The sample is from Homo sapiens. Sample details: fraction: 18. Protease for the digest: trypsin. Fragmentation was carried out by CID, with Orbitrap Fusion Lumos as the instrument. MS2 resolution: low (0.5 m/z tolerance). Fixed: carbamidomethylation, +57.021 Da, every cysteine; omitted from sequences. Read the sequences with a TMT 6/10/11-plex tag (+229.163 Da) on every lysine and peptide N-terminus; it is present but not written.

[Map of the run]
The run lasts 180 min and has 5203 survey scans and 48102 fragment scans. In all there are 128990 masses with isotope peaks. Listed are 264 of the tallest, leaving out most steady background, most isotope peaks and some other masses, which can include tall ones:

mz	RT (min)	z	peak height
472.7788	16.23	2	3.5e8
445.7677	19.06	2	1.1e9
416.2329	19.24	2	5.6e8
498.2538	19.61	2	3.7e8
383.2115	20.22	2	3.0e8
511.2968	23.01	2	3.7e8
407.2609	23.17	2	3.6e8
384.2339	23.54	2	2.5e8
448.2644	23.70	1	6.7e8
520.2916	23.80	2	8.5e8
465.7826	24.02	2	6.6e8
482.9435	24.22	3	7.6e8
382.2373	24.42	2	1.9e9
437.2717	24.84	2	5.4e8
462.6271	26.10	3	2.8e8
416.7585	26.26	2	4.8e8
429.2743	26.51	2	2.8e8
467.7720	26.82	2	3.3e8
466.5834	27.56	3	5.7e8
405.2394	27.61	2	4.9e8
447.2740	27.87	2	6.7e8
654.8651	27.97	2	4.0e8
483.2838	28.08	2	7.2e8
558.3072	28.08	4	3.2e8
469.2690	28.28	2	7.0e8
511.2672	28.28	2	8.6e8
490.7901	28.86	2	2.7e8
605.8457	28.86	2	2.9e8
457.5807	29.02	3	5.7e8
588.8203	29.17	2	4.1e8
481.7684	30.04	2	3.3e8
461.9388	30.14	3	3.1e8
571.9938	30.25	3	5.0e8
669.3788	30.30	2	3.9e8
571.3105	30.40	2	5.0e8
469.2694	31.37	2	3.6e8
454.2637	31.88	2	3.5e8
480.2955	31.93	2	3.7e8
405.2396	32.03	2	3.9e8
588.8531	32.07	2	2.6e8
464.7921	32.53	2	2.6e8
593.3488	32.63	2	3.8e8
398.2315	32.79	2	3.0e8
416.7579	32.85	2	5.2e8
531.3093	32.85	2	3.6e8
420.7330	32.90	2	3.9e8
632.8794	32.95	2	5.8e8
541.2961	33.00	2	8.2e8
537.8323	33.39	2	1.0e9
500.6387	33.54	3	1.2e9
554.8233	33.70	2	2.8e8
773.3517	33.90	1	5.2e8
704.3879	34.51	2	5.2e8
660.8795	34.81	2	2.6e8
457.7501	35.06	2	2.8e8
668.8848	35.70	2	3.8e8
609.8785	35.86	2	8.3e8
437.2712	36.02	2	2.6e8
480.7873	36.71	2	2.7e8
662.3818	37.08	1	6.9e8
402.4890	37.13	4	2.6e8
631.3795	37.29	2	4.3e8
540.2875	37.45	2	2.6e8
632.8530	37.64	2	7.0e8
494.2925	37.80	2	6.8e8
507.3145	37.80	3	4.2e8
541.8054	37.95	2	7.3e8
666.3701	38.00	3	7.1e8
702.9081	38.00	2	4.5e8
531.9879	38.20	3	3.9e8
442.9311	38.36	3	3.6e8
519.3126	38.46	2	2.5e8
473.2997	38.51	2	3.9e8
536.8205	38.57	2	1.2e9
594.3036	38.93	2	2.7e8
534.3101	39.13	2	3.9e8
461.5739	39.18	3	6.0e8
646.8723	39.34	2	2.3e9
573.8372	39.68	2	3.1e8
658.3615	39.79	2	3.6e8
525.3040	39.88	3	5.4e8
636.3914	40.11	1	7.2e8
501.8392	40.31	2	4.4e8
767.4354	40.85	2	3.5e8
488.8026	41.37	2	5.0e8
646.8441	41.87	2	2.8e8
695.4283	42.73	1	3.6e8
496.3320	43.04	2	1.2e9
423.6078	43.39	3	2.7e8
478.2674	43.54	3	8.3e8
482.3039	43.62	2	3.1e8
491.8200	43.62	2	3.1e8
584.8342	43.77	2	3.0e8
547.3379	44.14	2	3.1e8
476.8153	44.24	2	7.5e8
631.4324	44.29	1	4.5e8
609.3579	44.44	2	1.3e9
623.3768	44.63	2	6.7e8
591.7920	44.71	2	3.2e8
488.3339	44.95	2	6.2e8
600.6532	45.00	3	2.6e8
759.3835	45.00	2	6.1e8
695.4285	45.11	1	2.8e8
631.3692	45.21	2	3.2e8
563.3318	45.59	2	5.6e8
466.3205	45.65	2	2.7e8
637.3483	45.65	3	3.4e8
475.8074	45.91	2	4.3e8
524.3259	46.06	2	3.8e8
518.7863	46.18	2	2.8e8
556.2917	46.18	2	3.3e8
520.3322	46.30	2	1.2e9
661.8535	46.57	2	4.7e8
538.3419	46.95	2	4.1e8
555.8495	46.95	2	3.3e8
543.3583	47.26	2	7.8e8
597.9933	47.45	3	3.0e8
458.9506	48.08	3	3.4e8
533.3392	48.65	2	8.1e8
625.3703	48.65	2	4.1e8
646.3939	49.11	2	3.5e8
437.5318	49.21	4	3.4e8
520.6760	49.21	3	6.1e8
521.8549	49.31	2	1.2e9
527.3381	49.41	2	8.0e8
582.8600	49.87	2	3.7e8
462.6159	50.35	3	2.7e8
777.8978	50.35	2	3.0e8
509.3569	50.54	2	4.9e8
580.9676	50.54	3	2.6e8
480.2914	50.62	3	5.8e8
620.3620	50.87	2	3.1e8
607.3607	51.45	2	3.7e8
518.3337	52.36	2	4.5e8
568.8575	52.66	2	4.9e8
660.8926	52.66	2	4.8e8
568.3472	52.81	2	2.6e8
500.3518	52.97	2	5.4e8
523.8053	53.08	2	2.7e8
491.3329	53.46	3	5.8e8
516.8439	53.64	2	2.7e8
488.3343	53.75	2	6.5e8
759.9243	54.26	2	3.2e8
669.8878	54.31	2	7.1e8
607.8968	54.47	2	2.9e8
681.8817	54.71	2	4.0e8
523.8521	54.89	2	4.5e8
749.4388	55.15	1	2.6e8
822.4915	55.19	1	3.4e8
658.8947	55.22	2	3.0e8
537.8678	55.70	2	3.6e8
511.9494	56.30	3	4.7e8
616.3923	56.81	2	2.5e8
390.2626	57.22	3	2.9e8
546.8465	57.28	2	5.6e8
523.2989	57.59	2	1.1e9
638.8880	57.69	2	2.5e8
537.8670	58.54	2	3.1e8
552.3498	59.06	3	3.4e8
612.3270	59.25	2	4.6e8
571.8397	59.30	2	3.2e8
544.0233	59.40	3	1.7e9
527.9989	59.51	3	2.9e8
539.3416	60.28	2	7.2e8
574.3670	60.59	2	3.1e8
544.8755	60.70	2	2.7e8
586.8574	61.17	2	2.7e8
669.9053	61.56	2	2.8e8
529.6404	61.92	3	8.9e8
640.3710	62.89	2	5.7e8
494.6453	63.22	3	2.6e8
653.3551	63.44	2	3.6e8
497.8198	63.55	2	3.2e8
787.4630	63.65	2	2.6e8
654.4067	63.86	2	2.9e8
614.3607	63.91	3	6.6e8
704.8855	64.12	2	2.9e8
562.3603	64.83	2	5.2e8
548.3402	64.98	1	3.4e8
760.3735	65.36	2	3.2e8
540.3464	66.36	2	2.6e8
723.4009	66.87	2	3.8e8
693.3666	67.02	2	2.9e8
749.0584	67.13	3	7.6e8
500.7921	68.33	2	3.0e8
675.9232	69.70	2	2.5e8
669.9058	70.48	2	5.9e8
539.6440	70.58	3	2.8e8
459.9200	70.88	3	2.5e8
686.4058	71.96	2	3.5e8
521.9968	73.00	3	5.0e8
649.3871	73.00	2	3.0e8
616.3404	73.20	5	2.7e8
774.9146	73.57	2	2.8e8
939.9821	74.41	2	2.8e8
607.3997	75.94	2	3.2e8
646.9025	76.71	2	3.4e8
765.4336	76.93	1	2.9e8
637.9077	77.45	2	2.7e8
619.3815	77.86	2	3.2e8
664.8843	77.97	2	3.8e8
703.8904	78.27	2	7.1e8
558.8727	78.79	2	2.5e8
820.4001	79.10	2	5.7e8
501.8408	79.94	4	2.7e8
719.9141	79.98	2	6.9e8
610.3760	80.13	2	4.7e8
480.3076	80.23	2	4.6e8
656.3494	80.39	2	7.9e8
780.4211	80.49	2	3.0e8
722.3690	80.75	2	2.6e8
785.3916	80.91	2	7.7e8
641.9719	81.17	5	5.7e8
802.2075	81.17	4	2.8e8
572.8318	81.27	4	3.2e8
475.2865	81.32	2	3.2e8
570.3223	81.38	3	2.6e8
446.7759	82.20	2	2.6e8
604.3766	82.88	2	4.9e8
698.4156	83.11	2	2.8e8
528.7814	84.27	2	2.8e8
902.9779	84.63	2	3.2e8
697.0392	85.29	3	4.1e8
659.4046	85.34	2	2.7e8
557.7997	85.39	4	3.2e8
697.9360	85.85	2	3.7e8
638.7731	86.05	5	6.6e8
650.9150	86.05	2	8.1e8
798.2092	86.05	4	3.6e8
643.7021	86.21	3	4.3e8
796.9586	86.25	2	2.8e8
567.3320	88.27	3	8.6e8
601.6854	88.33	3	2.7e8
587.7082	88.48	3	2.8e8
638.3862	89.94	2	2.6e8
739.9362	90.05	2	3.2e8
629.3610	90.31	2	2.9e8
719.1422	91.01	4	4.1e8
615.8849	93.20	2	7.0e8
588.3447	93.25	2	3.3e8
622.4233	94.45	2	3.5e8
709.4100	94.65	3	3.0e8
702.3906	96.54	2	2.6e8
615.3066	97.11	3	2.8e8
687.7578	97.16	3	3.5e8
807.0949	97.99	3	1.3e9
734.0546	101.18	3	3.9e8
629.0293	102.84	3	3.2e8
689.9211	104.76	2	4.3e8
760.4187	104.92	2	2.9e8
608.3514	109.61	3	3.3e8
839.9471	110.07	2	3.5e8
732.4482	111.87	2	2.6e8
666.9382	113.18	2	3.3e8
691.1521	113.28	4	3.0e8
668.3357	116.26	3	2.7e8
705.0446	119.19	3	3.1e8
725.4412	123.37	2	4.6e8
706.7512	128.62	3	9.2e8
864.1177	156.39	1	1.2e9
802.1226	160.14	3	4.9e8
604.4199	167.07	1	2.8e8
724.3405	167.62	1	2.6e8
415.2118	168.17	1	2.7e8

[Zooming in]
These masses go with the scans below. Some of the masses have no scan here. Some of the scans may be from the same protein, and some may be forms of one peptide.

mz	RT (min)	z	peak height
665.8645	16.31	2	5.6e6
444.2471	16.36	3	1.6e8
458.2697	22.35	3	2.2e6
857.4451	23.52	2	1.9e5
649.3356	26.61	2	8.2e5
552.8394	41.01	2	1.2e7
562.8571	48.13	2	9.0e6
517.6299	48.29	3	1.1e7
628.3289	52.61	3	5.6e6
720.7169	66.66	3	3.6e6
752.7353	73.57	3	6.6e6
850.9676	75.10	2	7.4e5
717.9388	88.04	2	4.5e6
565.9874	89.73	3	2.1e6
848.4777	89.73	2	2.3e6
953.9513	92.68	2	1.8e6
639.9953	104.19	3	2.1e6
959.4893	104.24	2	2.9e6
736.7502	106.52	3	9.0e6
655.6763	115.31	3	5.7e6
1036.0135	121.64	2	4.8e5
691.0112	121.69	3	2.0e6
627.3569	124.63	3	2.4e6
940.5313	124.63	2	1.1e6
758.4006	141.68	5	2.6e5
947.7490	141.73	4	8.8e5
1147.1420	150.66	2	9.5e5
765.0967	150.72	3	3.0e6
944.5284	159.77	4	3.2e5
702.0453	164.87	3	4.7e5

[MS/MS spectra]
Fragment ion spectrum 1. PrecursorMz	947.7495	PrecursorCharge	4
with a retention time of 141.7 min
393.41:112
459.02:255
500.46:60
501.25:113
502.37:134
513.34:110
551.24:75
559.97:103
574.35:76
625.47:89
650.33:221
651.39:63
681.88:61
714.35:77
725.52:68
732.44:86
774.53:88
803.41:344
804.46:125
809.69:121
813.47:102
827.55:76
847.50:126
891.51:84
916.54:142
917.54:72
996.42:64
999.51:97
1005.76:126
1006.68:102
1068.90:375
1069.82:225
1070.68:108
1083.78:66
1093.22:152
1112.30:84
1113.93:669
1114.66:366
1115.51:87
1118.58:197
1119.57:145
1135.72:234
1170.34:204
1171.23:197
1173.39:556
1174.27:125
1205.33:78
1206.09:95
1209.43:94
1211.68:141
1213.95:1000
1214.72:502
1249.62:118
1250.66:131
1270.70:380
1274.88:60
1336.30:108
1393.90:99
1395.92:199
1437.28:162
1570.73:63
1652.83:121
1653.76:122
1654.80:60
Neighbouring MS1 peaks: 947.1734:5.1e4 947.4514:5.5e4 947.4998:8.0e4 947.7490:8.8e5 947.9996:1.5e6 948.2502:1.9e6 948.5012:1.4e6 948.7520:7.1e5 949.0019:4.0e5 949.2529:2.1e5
Annotated peaks: y8^2+ at 500.46, b3 at 501.25, b9^2+ at 502.37, y5 at 513.34, b10^2+ at 559.97, b11^2+ at 625.47, y6 at 650.33, y6 isotope at 651.39, b12^2+ at 681.88, b6-H2O at 714.35, b13^2+ at 725.52, b6 at 732.44, b7 at 803.41, b7 isotope at 804.46, y19^3+ at 809.69, y7 at 813.47, y20^3+ at 847.50, b8 at 916.54, b8 isotope at 917.54, y8 at 999.51, y15^2+ at 1005.76, b17^2+ at 1068.90, y17^2+ at 1113.93, y9 at 1114.66, y9 isotope at 1115.51, b10 at 1118.58, b10 isotope at 1119.57, y18^2+ at 1170.34, b19^2+ or b29^3+ at 1173.39, b20^2+ at 1209.43, y19^2+ at 1213.95, b11 at 1249.62, y14 at 1652.83, y14 isotope at 1653.76
Peptide matches:
- SALGSSALSDMISISEKPLAEQDWYHGAIPR	99%
Source protein: Tyrosine-protein kinase Fer (FER, P16591)

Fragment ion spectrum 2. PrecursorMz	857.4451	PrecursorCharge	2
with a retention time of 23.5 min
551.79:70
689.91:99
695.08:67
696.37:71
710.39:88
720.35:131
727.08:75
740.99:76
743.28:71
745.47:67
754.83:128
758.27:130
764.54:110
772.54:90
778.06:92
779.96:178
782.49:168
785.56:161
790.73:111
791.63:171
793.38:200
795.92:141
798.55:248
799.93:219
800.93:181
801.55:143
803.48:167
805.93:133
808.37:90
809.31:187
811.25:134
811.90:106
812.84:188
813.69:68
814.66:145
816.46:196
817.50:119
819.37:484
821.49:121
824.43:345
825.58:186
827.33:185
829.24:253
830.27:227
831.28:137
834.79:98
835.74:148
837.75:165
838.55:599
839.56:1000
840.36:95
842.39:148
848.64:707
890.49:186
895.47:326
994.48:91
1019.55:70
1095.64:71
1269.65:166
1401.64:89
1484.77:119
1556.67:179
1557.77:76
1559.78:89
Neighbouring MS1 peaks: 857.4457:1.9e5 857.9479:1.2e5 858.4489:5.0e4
Annotated peaks: y4 at 710.39, b5 at 720.35, b6 at 819.37, y5 at 824.43, y5 isotope at 825.58, p-H2O^2+ at 848.64, b7 at 890.49, y6 at 895.47, y7 at 994.48, y8 at 1095.64, y10 at 1269.65
Peptide matches:
- SQSSTVANCSSK	99%
Source protein: E3 ubiquitin-protein ligase SH3RF1 (SH3RF1, Q7Z6J0)

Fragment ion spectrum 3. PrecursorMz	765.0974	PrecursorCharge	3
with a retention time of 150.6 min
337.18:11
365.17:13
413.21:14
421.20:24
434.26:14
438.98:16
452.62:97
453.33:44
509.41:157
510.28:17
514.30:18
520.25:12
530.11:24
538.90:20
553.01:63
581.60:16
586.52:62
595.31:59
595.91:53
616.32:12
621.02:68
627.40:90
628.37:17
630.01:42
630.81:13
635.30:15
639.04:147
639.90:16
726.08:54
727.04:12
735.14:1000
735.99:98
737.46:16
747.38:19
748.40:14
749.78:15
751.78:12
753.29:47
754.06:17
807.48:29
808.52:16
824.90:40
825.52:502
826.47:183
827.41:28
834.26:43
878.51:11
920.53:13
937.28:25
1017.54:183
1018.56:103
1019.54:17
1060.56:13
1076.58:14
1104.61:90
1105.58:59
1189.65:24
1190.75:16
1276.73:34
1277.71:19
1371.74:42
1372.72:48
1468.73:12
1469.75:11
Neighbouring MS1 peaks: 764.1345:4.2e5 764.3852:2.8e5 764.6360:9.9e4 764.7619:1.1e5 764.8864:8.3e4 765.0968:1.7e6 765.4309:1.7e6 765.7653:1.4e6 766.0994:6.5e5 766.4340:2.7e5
Annotated peaks: y3 at 421.20, y9^2+ at 509.41, y10^2+ at 553.01, b10-H2O^2+ at 586.52, b10^2+ at 595.31, b4 at 627.40, b4 isotope at 628.37, b11-H2O^2+ at 630.01, b11^2+ at 639.04, y14-H2O^2+ at 726.08, y14^2+ at 735.14, b6-H2O at 807.48, b6-H2O isotope at 808.52, y16-H2O^2+ at 824.90, b6 at 825.52, b6 isotope at 826.47, y16^2+ at 834.26, b17^2+ at 937.28, y9 at 1017.54, y9 isotope at 1018.56, y10 at 1104.61, y10 isotope at 1105.58, b10 at 1189.65, b10 isotope at 1190.75, b11 at 1276.73, b11 isotope at 1277.71, y13 at 1371.74
Peptide matches:
- GINLPTPPGLSPGDLDVFVR	99%
Source protein: Coiled-coil and C2 domain-containing protein 1A (CC2D1A, Q6P1N0)

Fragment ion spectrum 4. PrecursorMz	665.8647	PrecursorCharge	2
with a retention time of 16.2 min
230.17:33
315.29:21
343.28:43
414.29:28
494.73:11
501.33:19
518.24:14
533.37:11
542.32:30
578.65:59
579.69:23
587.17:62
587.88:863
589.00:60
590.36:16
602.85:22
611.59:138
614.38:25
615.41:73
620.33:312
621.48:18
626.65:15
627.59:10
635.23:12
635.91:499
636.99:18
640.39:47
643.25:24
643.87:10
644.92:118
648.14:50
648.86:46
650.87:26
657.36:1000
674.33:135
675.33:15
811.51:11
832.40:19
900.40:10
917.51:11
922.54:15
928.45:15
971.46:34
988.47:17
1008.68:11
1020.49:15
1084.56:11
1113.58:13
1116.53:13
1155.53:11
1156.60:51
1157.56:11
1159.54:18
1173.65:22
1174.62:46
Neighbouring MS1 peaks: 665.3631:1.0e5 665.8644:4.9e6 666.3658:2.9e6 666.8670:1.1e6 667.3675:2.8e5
Annotated peaks: a1 at 315.29, b1 at 343.28, b2 at 414.29, b4-NH3 at 640.39, y6 at 674.33, y6 isotope at 675.33, b6 at 811.51, y9-NH3 at 971.46, b9 at 1156.60, b9 isotope at 1157.56
Peptide matches:
- IASRPGQCGR	99%
Source protein: Small ribosomal subunit protein eS8 (RPS8, P62241)

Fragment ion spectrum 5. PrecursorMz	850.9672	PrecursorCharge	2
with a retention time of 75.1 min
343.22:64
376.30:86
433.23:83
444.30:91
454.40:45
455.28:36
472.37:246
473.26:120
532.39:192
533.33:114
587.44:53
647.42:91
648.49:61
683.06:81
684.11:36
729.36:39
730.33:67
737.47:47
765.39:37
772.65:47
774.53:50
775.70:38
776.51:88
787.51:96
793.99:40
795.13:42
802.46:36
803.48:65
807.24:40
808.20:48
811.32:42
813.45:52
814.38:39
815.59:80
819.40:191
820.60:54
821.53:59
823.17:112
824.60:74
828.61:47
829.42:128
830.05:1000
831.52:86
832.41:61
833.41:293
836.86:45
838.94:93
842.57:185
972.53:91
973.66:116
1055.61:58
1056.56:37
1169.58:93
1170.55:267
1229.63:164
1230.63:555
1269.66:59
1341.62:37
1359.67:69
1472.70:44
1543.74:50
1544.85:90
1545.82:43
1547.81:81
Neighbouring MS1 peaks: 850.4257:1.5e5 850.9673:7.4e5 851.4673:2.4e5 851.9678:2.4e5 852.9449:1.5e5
Annotated peaks: b1 at 343.22, y1 at 376.30, y2 at 433.23, a2 at 444.30, b2-H2O at 454.40, b2 at 472.37, y3 at 532.39, y4 at 647.42, b4 at 729.36, y7 at 972.53, b8 at 1169.58, y9 at 1229.63, y10-NH3 at 1341.62
Peptide matches:
- LEPCPEVDVGK	99%
Source protein: Oligophrenin-1 (OPHN1, O60890)

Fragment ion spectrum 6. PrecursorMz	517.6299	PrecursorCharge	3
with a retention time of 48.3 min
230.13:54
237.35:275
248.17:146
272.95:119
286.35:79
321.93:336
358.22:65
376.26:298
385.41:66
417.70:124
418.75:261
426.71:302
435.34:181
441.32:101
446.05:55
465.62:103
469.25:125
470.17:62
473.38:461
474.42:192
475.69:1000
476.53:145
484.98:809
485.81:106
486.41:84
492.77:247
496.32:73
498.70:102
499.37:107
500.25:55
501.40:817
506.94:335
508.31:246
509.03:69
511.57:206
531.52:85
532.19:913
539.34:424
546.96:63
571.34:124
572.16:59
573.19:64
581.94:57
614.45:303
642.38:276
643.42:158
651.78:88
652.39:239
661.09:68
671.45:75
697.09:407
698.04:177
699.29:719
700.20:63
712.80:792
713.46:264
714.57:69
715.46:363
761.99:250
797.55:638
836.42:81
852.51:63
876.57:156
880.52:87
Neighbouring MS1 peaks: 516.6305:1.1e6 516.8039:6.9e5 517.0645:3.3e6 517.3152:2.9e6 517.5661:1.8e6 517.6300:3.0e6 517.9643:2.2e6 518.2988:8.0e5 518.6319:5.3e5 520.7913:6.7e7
Annotated peaks: y1 at 376.26, y4^2+ at 418.75, b6^2+ at 426.71, y5^2+ at 469.25, a3 at 473.38, b3 at 501.40, b7^2+ at 506.94, y2 at 539.34, b4 at 614.45, y3 at 699.29, y3 isotope at 700.20, b5 at 715.46, y4 at 836.42, b6 at 852.51
Peptide matches:
- GTLITHCYK	99%
Source protein: HEAT repeat-containing protein 1 (HEATR1, Q9H583)

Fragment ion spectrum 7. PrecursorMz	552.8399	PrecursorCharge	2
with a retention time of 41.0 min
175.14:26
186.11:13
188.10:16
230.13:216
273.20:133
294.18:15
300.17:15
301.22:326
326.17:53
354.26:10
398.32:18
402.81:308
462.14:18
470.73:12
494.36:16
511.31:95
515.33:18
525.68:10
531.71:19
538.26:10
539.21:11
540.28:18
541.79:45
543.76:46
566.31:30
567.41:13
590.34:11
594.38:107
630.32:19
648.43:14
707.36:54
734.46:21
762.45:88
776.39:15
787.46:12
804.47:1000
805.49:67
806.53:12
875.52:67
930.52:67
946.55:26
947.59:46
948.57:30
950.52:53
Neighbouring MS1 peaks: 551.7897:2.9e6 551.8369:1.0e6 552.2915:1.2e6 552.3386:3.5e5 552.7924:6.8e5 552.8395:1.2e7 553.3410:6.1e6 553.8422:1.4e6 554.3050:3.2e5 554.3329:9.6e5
Annotated peaks: y1 at 175.14, a1 at 273.20, b1 at 301.22, y3-NH3 at 326.17, y8^2+ at 402.81, y5 at 511.31, p-H2O^2+ at 543.76, a4 at 566.31, b4 at 594.38, y7 at 707.36, a6 at 734.46, b6 at 762.45, y8 at 804.47, y8 isotope at 805.49, b8 at 930.52
Peptide matches:
- APPVPAPAR	99%
Source protein: Coiled-coil and C2 domain-containing protein 1A (CC2D1A, Q6P1N0)

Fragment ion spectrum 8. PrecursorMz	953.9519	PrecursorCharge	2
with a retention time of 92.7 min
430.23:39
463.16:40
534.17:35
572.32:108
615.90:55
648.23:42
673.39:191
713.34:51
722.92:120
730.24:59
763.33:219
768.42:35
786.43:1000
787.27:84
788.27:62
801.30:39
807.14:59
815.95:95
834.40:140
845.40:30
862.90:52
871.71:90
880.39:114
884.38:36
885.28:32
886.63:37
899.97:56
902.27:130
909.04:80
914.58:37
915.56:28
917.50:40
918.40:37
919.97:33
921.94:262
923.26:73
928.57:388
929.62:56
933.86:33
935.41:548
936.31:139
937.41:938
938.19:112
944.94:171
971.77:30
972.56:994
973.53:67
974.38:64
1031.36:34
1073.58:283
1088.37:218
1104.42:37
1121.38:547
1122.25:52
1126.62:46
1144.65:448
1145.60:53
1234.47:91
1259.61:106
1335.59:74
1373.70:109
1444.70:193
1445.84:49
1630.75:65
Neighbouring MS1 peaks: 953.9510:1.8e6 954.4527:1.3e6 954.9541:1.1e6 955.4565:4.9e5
Annotated peaks: no assignments
Peptide matches: none found

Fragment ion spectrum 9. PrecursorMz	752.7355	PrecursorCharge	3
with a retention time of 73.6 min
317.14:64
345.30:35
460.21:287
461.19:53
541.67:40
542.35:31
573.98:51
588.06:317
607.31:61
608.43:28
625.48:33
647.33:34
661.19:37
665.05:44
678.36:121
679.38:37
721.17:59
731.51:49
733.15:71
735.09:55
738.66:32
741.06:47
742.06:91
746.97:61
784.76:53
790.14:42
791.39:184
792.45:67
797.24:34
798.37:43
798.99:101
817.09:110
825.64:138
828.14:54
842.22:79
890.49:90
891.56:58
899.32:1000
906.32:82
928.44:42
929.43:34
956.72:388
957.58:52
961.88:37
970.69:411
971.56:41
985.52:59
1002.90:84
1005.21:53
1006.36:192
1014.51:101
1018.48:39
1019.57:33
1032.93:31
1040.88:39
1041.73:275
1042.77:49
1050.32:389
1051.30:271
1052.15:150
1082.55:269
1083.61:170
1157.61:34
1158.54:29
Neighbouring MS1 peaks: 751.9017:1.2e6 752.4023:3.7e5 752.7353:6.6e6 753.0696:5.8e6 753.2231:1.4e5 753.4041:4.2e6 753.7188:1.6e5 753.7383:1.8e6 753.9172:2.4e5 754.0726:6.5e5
Annotated peaks: y3 at 317.14, b1 at 345.30, b2 at 460.21, b2 isotope at 461.19, b8^2+ at 588.06, b3 at 607.31, b3 isotope at 608.43, b10^2+ at 665.05, b4 at 678.36, b4 isotope at 679.38, b12^2+ at 742.06, b5 at 791.39, b5 isotope at 792.45, y16^2+ at 825.64, b6 at 890.49, b6 isotope at 891.56, y17^2+ at 899.32, b15^2+ at 906.32, y9 at 928.44, y18^2+ at 956.72, b16^2+ at 970.69, y10 at 985.52, b17^2+ at 1006.36, b7 at 1018.48, b18^2+ at 1041.73, y11 at 1082.55, y11 isotope at 1083.61, b8-NH3 at 1157.61, b8-NH3 isotope at 1158.54
Peptide matches:
- DDFALVQRPGPGLSQEAAR	99%
Source protein: Coiled-coil and C2 domain-containing protein 1A (CC2D1A, Q6P1N0)

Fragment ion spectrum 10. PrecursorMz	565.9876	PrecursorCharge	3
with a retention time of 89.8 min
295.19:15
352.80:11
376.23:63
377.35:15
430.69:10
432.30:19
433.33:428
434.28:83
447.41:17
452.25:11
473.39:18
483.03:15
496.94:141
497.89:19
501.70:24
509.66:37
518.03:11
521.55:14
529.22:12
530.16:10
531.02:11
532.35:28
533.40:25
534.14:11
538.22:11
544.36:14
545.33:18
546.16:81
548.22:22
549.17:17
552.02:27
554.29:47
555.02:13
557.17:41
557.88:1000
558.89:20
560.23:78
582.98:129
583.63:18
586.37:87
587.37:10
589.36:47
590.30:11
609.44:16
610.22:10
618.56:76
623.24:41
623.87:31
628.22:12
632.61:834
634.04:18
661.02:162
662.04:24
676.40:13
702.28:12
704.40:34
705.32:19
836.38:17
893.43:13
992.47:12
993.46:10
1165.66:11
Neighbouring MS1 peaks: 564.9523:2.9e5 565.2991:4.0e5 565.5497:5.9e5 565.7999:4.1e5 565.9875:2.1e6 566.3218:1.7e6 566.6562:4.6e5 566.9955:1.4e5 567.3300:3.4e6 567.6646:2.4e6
Annotated peaks: y1 at 376.23, y1 isotope at 377.35, y2 at 433.33, y2 isotope at 434.28, b7^2+ at 509.66, y3 at 532.35, y8-NH3^2+ at 546.16, y8^2+ at 554.29, p-H2O^3+ at 560.23, b8^2+ at 582.98, b3 at 589.36, b3 isotope at 590.30, b9-H2O^2+ at 623.24, b9^2+ at 632.61, b10^2+ at 661.02
Peptide matches:
- VLM[Oxidation]LNSNM[Oxidation]VGK	99%
Source protein: Gamma-aminobutyric acid receptor subunit gamma-1 (GABRG1, Q8N1C3)

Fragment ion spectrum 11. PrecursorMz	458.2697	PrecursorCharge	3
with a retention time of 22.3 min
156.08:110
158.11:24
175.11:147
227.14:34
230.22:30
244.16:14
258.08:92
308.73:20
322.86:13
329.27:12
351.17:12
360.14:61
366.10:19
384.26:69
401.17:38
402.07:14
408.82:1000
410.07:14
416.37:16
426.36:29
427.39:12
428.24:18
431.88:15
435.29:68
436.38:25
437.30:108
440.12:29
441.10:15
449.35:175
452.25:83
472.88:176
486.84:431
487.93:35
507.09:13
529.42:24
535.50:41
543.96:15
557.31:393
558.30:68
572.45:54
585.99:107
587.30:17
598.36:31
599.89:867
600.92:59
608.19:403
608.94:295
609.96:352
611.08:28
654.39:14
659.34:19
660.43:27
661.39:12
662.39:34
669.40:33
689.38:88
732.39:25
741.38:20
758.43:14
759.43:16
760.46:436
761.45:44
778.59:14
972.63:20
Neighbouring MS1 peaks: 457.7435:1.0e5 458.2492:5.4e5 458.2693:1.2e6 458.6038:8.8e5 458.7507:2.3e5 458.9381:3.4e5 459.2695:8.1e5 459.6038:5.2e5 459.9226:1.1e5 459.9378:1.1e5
Annotated peaks: y1-NH3 at 158.11, y1 at 175.11, y3-NH3 at 384.26, y3 at 401.17, y3 isotope at 402.07, b4^2+ at 408.82, b5^2+ at 437.30, p-H2O^3+ at 452.25, b6^2+ at 486.84, y5 at 557.31, y5 isotope at 558.30, b8^2+ at 599.89, b6 at 972.63
Peptide matches:
- GKGDGVPER	99%
Source protein: Chromatin assembly factor 1 subunit A (CHAF1A, Q13111)

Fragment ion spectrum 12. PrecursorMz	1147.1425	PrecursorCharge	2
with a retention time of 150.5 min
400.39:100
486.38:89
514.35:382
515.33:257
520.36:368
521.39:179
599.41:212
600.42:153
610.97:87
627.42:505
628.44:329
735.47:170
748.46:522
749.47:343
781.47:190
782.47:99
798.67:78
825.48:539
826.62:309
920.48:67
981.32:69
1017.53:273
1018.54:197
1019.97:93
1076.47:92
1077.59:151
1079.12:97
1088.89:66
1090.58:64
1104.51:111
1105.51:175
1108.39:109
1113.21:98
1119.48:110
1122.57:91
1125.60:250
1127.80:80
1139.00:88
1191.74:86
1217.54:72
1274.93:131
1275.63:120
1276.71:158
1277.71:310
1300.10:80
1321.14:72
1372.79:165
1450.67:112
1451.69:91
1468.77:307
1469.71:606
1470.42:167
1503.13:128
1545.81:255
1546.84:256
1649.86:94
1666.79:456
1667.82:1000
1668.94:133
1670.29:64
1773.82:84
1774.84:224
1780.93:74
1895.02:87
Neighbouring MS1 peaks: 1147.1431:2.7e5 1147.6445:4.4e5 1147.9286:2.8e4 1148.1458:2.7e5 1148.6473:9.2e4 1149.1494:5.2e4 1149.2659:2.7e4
Same neutral mass as scan 3, at another charge and at about the same time. Shared peaks include scan 3's b4, b6, b11, y9 and y10.
Annotated peaks: b2 at 400.39, a3 at 486.38, b3 at 514.35, y4 at 520.36, a4 at 599.41, b4 at 627.42, y6 at 748.46, b6 at 825.48, b6 isotope at 826.62, y8 at 920.48, y9 at 1017.53, y9 isotope at 1018.54, y10 at 1104.51, y11 at 1217.54, b11 at 1276.71, y14-H2O at 1450.67, y14-H2O isotope at 1451.69, y14 at 1468.77, b14 at 1545.81, b14 isotope at 1546.84, y16-NH3 at 1649.86, y16 at 1666.79, b16 at 1773.82
Peptide matches:
- GINLPTPPGLSPGDLDVFVR	99%
Source protein: Coiled-coil and C2 domain-containing protein 1A (CC2D1A, Q6P1N0)

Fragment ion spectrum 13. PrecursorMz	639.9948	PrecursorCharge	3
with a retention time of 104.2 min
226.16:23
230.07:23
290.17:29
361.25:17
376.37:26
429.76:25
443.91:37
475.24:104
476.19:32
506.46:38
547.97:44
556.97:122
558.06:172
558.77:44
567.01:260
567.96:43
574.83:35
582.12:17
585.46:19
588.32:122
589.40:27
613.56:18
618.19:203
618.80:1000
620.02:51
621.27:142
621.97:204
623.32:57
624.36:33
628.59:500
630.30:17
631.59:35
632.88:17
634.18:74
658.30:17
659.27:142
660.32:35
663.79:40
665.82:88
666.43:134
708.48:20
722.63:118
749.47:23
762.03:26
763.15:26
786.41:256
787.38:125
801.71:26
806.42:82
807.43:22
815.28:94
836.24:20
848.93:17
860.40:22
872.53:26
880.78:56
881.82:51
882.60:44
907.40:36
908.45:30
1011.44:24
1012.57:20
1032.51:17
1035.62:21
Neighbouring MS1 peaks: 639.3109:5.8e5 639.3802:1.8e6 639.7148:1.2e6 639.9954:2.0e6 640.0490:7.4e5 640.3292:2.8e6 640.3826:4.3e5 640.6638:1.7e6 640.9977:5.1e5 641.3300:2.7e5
Annotated peaks: y2 at 290.17, y4 at 475.24, y4 isotope at 476.19, b7^2+ at 556.97, y10^2+ at 567.01, y5 at 588.32, y5 isotope at 589.40, b8-H2O^2+ at 621.27, b3 at 623.32, y6 at 659.27, y6 isotope at 660.32, b9^2+ at 665.82, b10^2+ at 722.63, b4 at 786.41, b4 isotope at 787.38, y7 at 806.42, y7 isotope at 807.43, b12^2+ at 815.28, b13^2+ at 872.53, y8 at 907.40, b6 at 1011.44, y9 at 1035.62
Peptide matches:
- YMVYPQTFALNADR	99%
Source protein: Large ribosomal subunit protein mL65 (MRPS30, Q9NP92)

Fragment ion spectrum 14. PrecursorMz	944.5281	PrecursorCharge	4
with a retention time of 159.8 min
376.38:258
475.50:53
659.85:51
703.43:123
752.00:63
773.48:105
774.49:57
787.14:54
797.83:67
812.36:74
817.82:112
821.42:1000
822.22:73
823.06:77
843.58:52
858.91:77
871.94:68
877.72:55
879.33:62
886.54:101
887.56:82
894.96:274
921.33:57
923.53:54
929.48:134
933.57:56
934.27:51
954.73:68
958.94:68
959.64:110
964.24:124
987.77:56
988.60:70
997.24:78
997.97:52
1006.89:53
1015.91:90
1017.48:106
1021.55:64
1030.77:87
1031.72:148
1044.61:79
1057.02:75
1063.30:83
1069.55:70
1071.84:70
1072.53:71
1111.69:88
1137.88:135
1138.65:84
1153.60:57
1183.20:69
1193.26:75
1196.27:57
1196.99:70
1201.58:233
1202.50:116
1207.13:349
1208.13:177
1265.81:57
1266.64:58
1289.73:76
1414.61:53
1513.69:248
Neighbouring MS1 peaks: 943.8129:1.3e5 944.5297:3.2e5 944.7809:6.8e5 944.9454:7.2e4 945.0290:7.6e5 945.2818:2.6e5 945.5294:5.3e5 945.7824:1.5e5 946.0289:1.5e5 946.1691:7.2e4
Annotated peaks: b5 at 773.48, b6 at 886.54, y20^3+ at 964.24, b15^2+ at 987.77, b7 at 1017.48, y14^2+ at 1071.84, y24^3+ at 1111.69, y16^2+ at 1201.58
Peptide matches:
- TLAEELMQTQQMLLNKEEAVLELEKR	90%
Source protein: Tyrosine-protein kinase Fer (FER, P16591)

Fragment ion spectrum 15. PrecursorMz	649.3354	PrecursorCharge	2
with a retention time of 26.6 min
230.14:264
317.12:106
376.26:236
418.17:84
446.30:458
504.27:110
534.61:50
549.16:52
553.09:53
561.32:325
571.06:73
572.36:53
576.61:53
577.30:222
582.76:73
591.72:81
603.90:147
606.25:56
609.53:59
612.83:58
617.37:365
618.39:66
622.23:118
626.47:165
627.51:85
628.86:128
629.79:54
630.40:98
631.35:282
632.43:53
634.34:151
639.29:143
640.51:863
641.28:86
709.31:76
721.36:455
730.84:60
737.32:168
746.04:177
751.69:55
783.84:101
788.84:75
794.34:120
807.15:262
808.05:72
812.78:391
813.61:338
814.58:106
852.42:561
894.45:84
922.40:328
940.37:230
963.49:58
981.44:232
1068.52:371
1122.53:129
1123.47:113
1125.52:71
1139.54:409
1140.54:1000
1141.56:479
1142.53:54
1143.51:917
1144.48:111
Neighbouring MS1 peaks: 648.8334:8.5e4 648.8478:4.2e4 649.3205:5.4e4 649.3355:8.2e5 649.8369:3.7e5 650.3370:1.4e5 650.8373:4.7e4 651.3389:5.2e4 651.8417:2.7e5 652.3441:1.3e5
Annotated peaks: b1 at 317.12, y1 at 376.26, a2 at 418.17, b2 at 446.30, y2 at 504.27, a3 at 549.16, y3 at 561.32, b3 at 577.30, p-H2O^2+ at 640.51, a4 at 709.31, y4 at 721.36, b4 at 737.32, b5 at 794.34, y5 at 852.42, a6 at 894.45, b6 at 922.40, y6-H2O at 963.49, y6 at 981.44
Peptide matches:
- SEMCGQK	99%
Source protein: GATOR1 complex protein NPRL3 (NPRL3, Q12980)

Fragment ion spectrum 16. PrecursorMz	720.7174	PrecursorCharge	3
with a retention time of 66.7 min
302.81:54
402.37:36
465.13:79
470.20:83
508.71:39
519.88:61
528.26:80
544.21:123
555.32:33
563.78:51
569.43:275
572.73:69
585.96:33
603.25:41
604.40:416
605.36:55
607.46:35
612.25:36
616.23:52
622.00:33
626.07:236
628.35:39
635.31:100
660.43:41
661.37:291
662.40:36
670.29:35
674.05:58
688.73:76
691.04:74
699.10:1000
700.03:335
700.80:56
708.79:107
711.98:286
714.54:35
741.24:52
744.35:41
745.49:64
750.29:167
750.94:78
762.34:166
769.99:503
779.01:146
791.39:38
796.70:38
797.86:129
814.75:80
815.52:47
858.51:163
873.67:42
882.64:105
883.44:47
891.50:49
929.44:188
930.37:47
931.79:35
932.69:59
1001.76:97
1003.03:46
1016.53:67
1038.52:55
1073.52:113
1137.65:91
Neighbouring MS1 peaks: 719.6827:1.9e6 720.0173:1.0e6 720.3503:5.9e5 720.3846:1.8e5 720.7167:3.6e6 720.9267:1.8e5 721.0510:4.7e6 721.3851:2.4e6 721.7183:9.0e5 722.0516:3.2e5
Annotated peaks: b9^2+ at 508.71, b10-H2O^2+ at 528.26, y8^2+ at 544.21, y9^2+ at 572.73, b11^2+ at 585.96, y3 at 604.40, y3 isotope at 605.36, y10^2+ at 616.23, b12^2+ at 635.31, y4 at 661.37, y4 isotope at 662.40, y12^2+ at 708.79, b14^2+ at 750.29, y5 at 762.34, b15-H2O^2+ at 769.99, b15^2+ at 779.01, b7 at 858.51, y6 at 891.50, b8 at 929.44, b8 isotope at 930.37, b9 at 1016.53, b10 at 1073.52
Peptide matches:
- SGQGDALASGPVETGPMK	99%
Source protein: Serine/threonine-protein kinase mTOR (MTOR, P42345)

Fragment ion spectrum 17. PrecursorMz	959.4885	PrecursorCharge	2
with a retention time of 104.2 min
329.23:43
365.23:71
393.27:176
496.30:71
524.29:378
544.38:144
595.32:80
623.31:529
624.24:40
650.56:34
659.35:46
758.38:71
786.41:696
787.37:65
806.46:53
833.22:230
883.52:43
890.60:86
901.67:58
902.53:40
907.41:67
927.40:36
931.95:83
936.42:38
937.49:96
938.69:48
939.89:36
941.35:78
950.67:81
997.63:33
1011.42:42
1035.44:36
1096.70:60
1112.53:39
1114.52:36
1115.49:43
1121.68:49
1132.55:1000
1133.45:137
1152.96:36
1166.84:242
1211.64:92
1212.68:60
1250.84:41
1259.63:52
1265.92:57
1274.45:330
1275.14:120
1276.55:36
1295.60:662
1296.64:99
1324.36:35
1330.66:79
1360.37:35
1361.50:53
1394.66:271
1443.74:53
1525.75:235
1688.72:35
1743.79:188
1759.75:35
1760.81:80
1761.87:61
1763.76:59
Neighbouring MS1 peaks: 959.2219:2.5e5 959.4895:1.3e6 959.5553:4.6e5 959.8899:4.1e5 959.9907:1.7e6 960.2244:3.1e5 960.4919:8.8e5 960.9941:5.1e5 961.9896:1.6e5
Same neutral mass as scan 13, at another charge and at about the same time. The peaks in common include that scan's b3, b4, b6, y6, y7, y8 and y9.
Annotated peaks: a1 at 365.23, b1 at 393.27, a2 at 496.30, b2 at 524.29, a3 at 595.32, b3 at 623.31, b3 isotope at 624.24, y6 at 659.35, a4 at 758.38, b4 at 786.41, b4 isotope at 787.37, y7 at 806.46, b5 at 883.52, y8 at 907.41, p-H2O^2+ at 950.67, b6 at 1011.42, y9 at 1035.44, b7 at 1112.53, y10-H2O at 1114.52, y10-NH3 at 1115.49, y10 at 1132.55, y10 isotope at 1133.45, b8 at 1259.63, y11 at 1295.60, y11 isotope at 1296.64, b9 at 1330.66, y12 at 1394.66, b10 at 1443.74, y13 at 1525.75, b13 at 1743.79
Peptide matches:
- YMVYPQTFALNADR	99%
Source protein: Large ribosomal subunit protein mL65 (MRPS30, Q9NP92)

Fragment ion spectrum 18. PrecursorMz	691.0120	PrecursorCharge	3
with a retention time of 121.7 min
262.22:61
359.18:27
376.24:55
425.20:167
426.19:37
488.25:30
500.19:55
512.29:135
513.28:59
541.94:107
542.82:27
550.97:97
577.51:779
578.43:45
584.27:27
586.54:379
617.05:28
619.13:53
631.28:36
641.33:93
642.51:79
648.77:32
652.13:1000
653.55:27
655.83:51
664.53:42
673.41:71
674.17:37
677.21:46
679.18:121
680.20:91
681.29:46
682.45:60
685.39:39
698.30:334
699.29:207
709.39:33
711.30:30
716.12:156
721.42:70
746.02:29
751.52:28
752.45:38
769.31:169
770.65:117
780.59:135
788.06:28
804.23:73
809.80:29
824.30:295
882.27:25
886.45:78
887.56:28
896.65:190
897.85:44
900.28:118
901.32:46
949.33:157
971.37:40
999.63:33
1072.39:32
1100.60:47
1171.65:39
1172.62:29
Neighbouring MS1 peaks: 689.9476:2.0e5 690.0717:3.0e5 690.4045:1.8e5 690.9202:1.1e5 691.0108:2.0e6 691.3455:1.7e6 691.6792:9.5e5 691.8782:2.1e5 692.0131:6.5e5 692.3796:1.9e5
Annotated peaks: y2 at 262.22, y3 at 425.20, y3 isotope at 426.19, y4 at 512.29, y4 isotope at 513.28, b8-H2O^2+ at 541.94, b8^2+ at 550.97, b9-H2O^2+ at 577.51, b9^2+ at 586.54, y5 at 641.33, b10^2+ at 652.13, y6 at 698.30, b12^2+ at 716.12, y7 at 769.31, b13^2+ at 780.59, b14^2+ at 824.30, b6 at 886.45, b6 isotope at 887.56, b15-H2O^2+ at 896.65, y8 at 900.28, y8 isotope at 901.32, b16^2+ at 949.33, y9 at 971.37, b7 at 999.63, y10 at 1072.39, b8 at 1100.60, b9 at 1171.65, b9 isotope at 1172.62
Peptide matches:
- DLLDAELTAMAGESYSR	99%
Source protein: Serine/threonine-protein kinase mTOR (MTOR, P42345)

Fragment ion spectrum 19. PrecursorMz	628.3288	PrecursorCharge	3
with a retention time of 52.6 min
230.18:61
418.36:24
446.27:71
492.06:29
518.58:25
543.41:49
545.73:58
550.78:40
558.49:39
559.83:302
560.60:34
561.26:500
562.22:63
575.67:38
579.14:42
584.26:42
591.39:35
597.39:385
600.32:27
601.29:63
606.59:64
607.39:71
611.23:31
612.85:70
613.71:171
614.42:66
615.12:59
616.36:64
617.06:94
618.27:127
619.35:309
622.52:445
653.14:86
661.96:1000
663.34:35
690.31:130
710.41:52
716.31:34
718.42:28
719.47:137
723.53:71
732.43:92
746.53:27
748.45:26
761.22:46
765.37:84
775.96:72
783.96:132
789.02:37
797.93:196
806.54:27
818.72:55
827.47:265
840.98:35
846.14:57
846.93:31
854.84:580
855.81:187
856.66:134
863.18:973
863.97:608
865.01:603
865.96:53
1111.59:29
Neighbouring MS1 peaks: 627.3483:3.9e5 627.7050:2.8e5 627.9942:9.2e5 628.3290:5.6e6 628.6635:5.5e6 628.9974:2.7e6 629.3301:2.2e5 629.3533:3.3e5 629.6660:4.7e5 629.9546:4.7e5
Annotated peaks: b2 at 446.27, b6^2+ at 559.83, b3 at 561.26, b3 isotope at 562.22, y8^2+ at 597.39, y5-H2O at 600.32, y5-NH3 at 601.29, y5 at 618.27, p-H2O^3+ at 622.52, y9-H2O^2+ at 653.14, y9^2+ at 661.96, b4 at 690.31, y10^2+ at 719.47, b9^2+ at 732.43, b5 at 761.22, y6 at 765.37, y11^2+ at 783.96, b10^2+ at 797.93, b11^2+ at 854.84
Peptide matches:
- SEDEAKFPTMNR	99%
Source protein: Protein kinase C delta type (PRKCD, Q05655)

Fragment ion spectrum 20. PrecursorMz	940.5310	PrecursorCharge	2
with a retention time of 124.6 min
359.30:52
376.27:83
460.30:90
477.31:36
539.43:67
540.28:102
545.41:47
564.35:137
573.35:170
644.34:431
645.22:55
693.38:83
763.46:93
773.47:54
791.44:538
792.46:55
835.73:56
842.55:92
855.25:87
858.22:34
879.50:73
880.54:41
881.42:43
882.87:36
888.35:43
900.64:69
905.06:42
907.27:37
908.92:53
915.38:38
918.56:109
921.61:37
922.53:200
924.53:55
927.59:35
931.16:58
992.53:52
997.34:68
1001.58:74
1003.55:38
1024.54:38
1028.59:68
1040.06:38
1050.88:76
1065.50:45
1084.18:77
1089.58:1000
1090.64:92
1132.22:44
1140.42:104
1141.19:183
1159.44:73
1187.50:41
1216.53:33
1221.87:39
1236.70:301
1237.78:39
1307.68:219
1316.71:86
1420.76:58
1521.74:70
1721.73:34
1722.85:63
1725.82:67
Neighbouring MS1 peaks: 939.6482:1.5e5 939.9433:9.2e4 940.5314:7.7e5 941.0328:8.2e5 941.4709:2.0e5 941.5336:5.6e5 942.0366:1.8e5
Annotated peaks: y1 at 376.27, b2 at 460.30, y2 at 477.31, y3 at 564.35, b3 at 573.35, b4 at 644.34, b4 isotope at 645.22, y4 at 693.38, a5 at 763.46, b5-H2O at 773.47, b5 at 791.44, b5 isotope at 792.46, y5 at 879.50, y5 isotope at 880.54, y6 at 992.53, b7 at 1001.58, y7 at 1089.58, y7 isotope at 1090.64, y8 at 1236.70, y8 isotope at 1237.78, y9 at 1307.68, b9 at 1316.71, y10 at 1420.76, y11 at 1521.74
Peptide matches:
- ETLAFPLWESTK	99%
Source protein: DmX-like protein 1 (DMXL1, Q9Y485)

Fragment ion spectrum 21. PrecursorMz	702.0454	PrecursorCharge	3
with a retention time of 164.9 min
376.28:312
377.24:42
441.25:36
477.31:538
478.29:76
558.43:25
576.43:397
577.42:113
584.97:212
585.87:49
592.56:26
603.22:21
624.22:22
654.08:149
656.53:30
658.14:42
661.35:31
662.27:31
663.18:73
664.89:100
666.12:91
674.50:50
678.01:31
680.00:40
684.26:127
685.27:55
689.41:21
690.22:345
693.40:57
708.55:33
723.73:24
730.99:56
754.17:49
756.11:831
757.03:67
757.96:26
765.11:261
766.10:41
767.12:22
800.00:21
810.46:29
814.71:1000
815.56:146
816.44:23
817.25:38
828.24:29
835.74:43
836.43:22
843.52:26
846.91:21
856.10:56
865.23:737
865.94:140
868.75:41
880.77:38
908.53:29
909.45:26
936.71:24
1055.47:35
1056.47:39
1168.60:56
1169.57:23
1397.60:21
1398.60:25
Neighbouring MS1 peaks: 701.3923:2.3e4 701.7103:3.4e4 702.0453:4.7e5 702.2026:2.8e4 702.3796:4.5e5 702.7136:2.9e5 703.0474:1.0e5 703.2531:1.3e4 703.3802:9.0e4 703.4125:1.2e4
Annotated peaks: y1 at 376.28, y1 isotope at 377.24, y2 at 477.31, y2 isotope at 478.29, y3-H2O at 558.43, y3 at 576.43, y3 isotope at 577.42, b8^2+ at 584.97, b9^2+ at 664.89, y4 at 689.41, b10^2+ at 708.55, b11-H2O^2+ at 756.11, b11^2+ at 765.11, b12^2+ at 814.71, b13^2+ at 865.23, y13^2+ at 880.77, b6 at 908.53, y6 at 936.71, b7 at 1055.47, b8 at 1168.60, b8 isotope at 1169.57
Peptide matches:
- DLGFMDFICSLVTK	99%
Source protein: HEAT repeat-containing protein 1 (HEATR1, Q9H583)

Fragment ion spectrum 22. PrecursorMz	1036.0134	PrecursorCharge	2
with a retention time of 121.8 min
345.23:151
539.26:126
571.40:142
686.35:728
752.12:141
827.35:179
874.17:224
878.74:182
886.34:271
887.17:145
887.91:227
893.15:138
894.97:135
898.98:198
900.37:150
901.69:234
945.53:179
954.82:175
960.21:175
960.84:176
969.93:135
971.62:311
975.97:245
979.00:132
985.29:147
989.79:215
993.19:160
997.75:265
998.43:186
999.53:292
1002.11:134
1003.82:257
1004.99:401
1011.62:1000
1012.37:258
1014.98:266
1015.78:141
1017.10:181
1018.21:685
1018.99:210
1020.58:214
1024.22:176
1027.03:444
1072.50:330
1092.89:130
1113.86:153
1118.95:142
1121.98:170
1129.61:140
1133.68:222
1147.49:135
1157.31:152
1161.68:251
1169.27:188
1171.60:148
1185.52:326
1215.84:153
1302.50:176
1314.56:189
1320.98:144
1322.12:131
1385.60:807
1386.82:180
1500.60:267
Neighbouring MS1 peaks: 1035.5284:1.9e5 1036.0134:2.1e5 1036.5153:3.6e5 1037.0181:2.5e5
Same neutral mass as scan 18, in a different charge state and at about the same time. Shared peaks include that scan's b6, b7, b9, y8 and y10.
Annotated peaks: b1 at 345.23, b3 at 571.40, b4 at 686.35, b6 at 886.34, b6 isotope at 887.17, y8 at 900.37, y9 or a7 at 971.62, b7 at 999.53, p-H2O^2+ at 1027.03, y10 at 1072.50, b9 at 1171.60, y11 at 1185.52, y12 at 1314.56, y13 at 1385.60, y14 at 1500.60
Peptide matches:
- DLLDAELTAMAGESYSR	99%
Source protein: Serine/threonine-protein kinase mTOR (MTOR, P42345)

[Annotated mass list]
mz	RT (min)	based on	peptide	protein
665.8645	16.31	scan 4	IASRPGQCGR	RPS8
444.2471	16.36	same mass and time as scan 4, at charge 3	IASRPGQCGR	RPS8
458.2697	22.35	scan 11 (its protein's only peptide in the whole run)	GKGDGVPER	CHAF1A (rests on one peptide)
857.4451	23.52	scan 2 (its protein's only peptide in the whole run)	SQSSTVANCSSK	SH3RF1 (rests on one peptide)
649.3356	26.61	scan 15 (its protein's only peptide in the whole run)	SEMCGQK	NPRL3 (rests on one peptide)
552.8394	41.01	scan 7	APPVPAPAR	CC2D1A
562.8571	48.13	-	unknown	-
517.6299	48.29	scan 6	GTLITHCYK	HEATR1
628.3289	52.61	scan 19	SEDEAKFPTMNR	PRKCD
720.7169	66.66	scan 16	SGQGDALASGPVETGPMK	MTOR
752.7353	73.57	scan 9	DDFALVQRPGPGLSQEAAR	CC2D1A
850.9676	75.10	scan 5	LEPCPEVDVGK	OPHN1
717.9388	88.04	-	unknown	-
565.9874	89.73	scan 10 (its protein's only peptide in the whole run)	VLM[Oxidation]LNSNM[Oxidation]VGK	GABRG1 (rests on one peptide)
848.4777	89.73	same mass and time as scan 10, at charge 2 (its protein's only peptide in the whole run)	VLM[Oxidation]LNSNM[Oxidation]VGK	GABRG1 (rests on one peptide)
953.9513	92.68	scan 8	unknown	-
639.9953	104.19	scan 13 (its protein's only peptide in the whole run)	YMVYPQTFALNADR	MRPS30 (rests on one peptide)
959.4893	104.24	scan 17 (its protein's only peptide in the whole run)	YMVYPQTFALNADR	MRPS30 (rests on one peptide)
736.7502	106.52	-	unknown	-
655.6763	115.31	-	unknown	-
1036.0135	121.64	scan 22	DLLDAELTAMAGESYSR	MTOR
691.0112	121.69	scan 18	DLLDAELTAMAGESYSR	MTOR
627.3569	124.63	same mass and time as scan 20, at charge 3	ETLAFPLWESTK	DMXL1
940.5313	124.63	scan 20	ETLAFPLWESTK	DMXL1
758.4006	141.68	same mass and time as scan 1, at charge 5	SALGSSALSDMISISEKPLAEQDWYHGAIPR	FER
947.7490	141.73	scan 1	SALGSSALSDMISISEKPLAEQDWYHGAIPR	FER
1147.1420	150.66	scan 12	GINLPTPPGLSPGDLDVFVR	CC2D1A
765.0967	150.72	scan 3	GINLPTPPGLSPGDLDVFVR	CC2D1A
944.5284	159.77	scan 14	TLAEELMQTQQMLLNKEEAVLELEKR	FER
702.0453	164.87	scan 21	DLGFMDFICSLVTK	HEATR1

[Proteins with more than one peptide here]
- Scans 1 and 14: 2 peptides of Tyrosine-protein kinase Fer (FER, P16591). These scans cover residues 311-336 and 437-467 of its 822 residues.
- Scans 3, 7, 9 and 12: 3 peptides of Coiled-coil and C2 domain-containing protein 1A (CC2D1A, Q6P1N0). These scans cover residues 556-574, 664-683 and 827-835 of its 951 residues.
- Scans 6 and 21: 2 peptides of HEAT repeat-containing protein 1 (HEATR1, Q9H583). These scans cover residues 176-198 of its 2144 residues.
- Scans 16, 18 and 22: 2 peptides of Serine/threonine-protein kinase mTOR (MTOR, P42345). These scans cover residues 1239-1256 and 1569-1585 of its 2549 residues.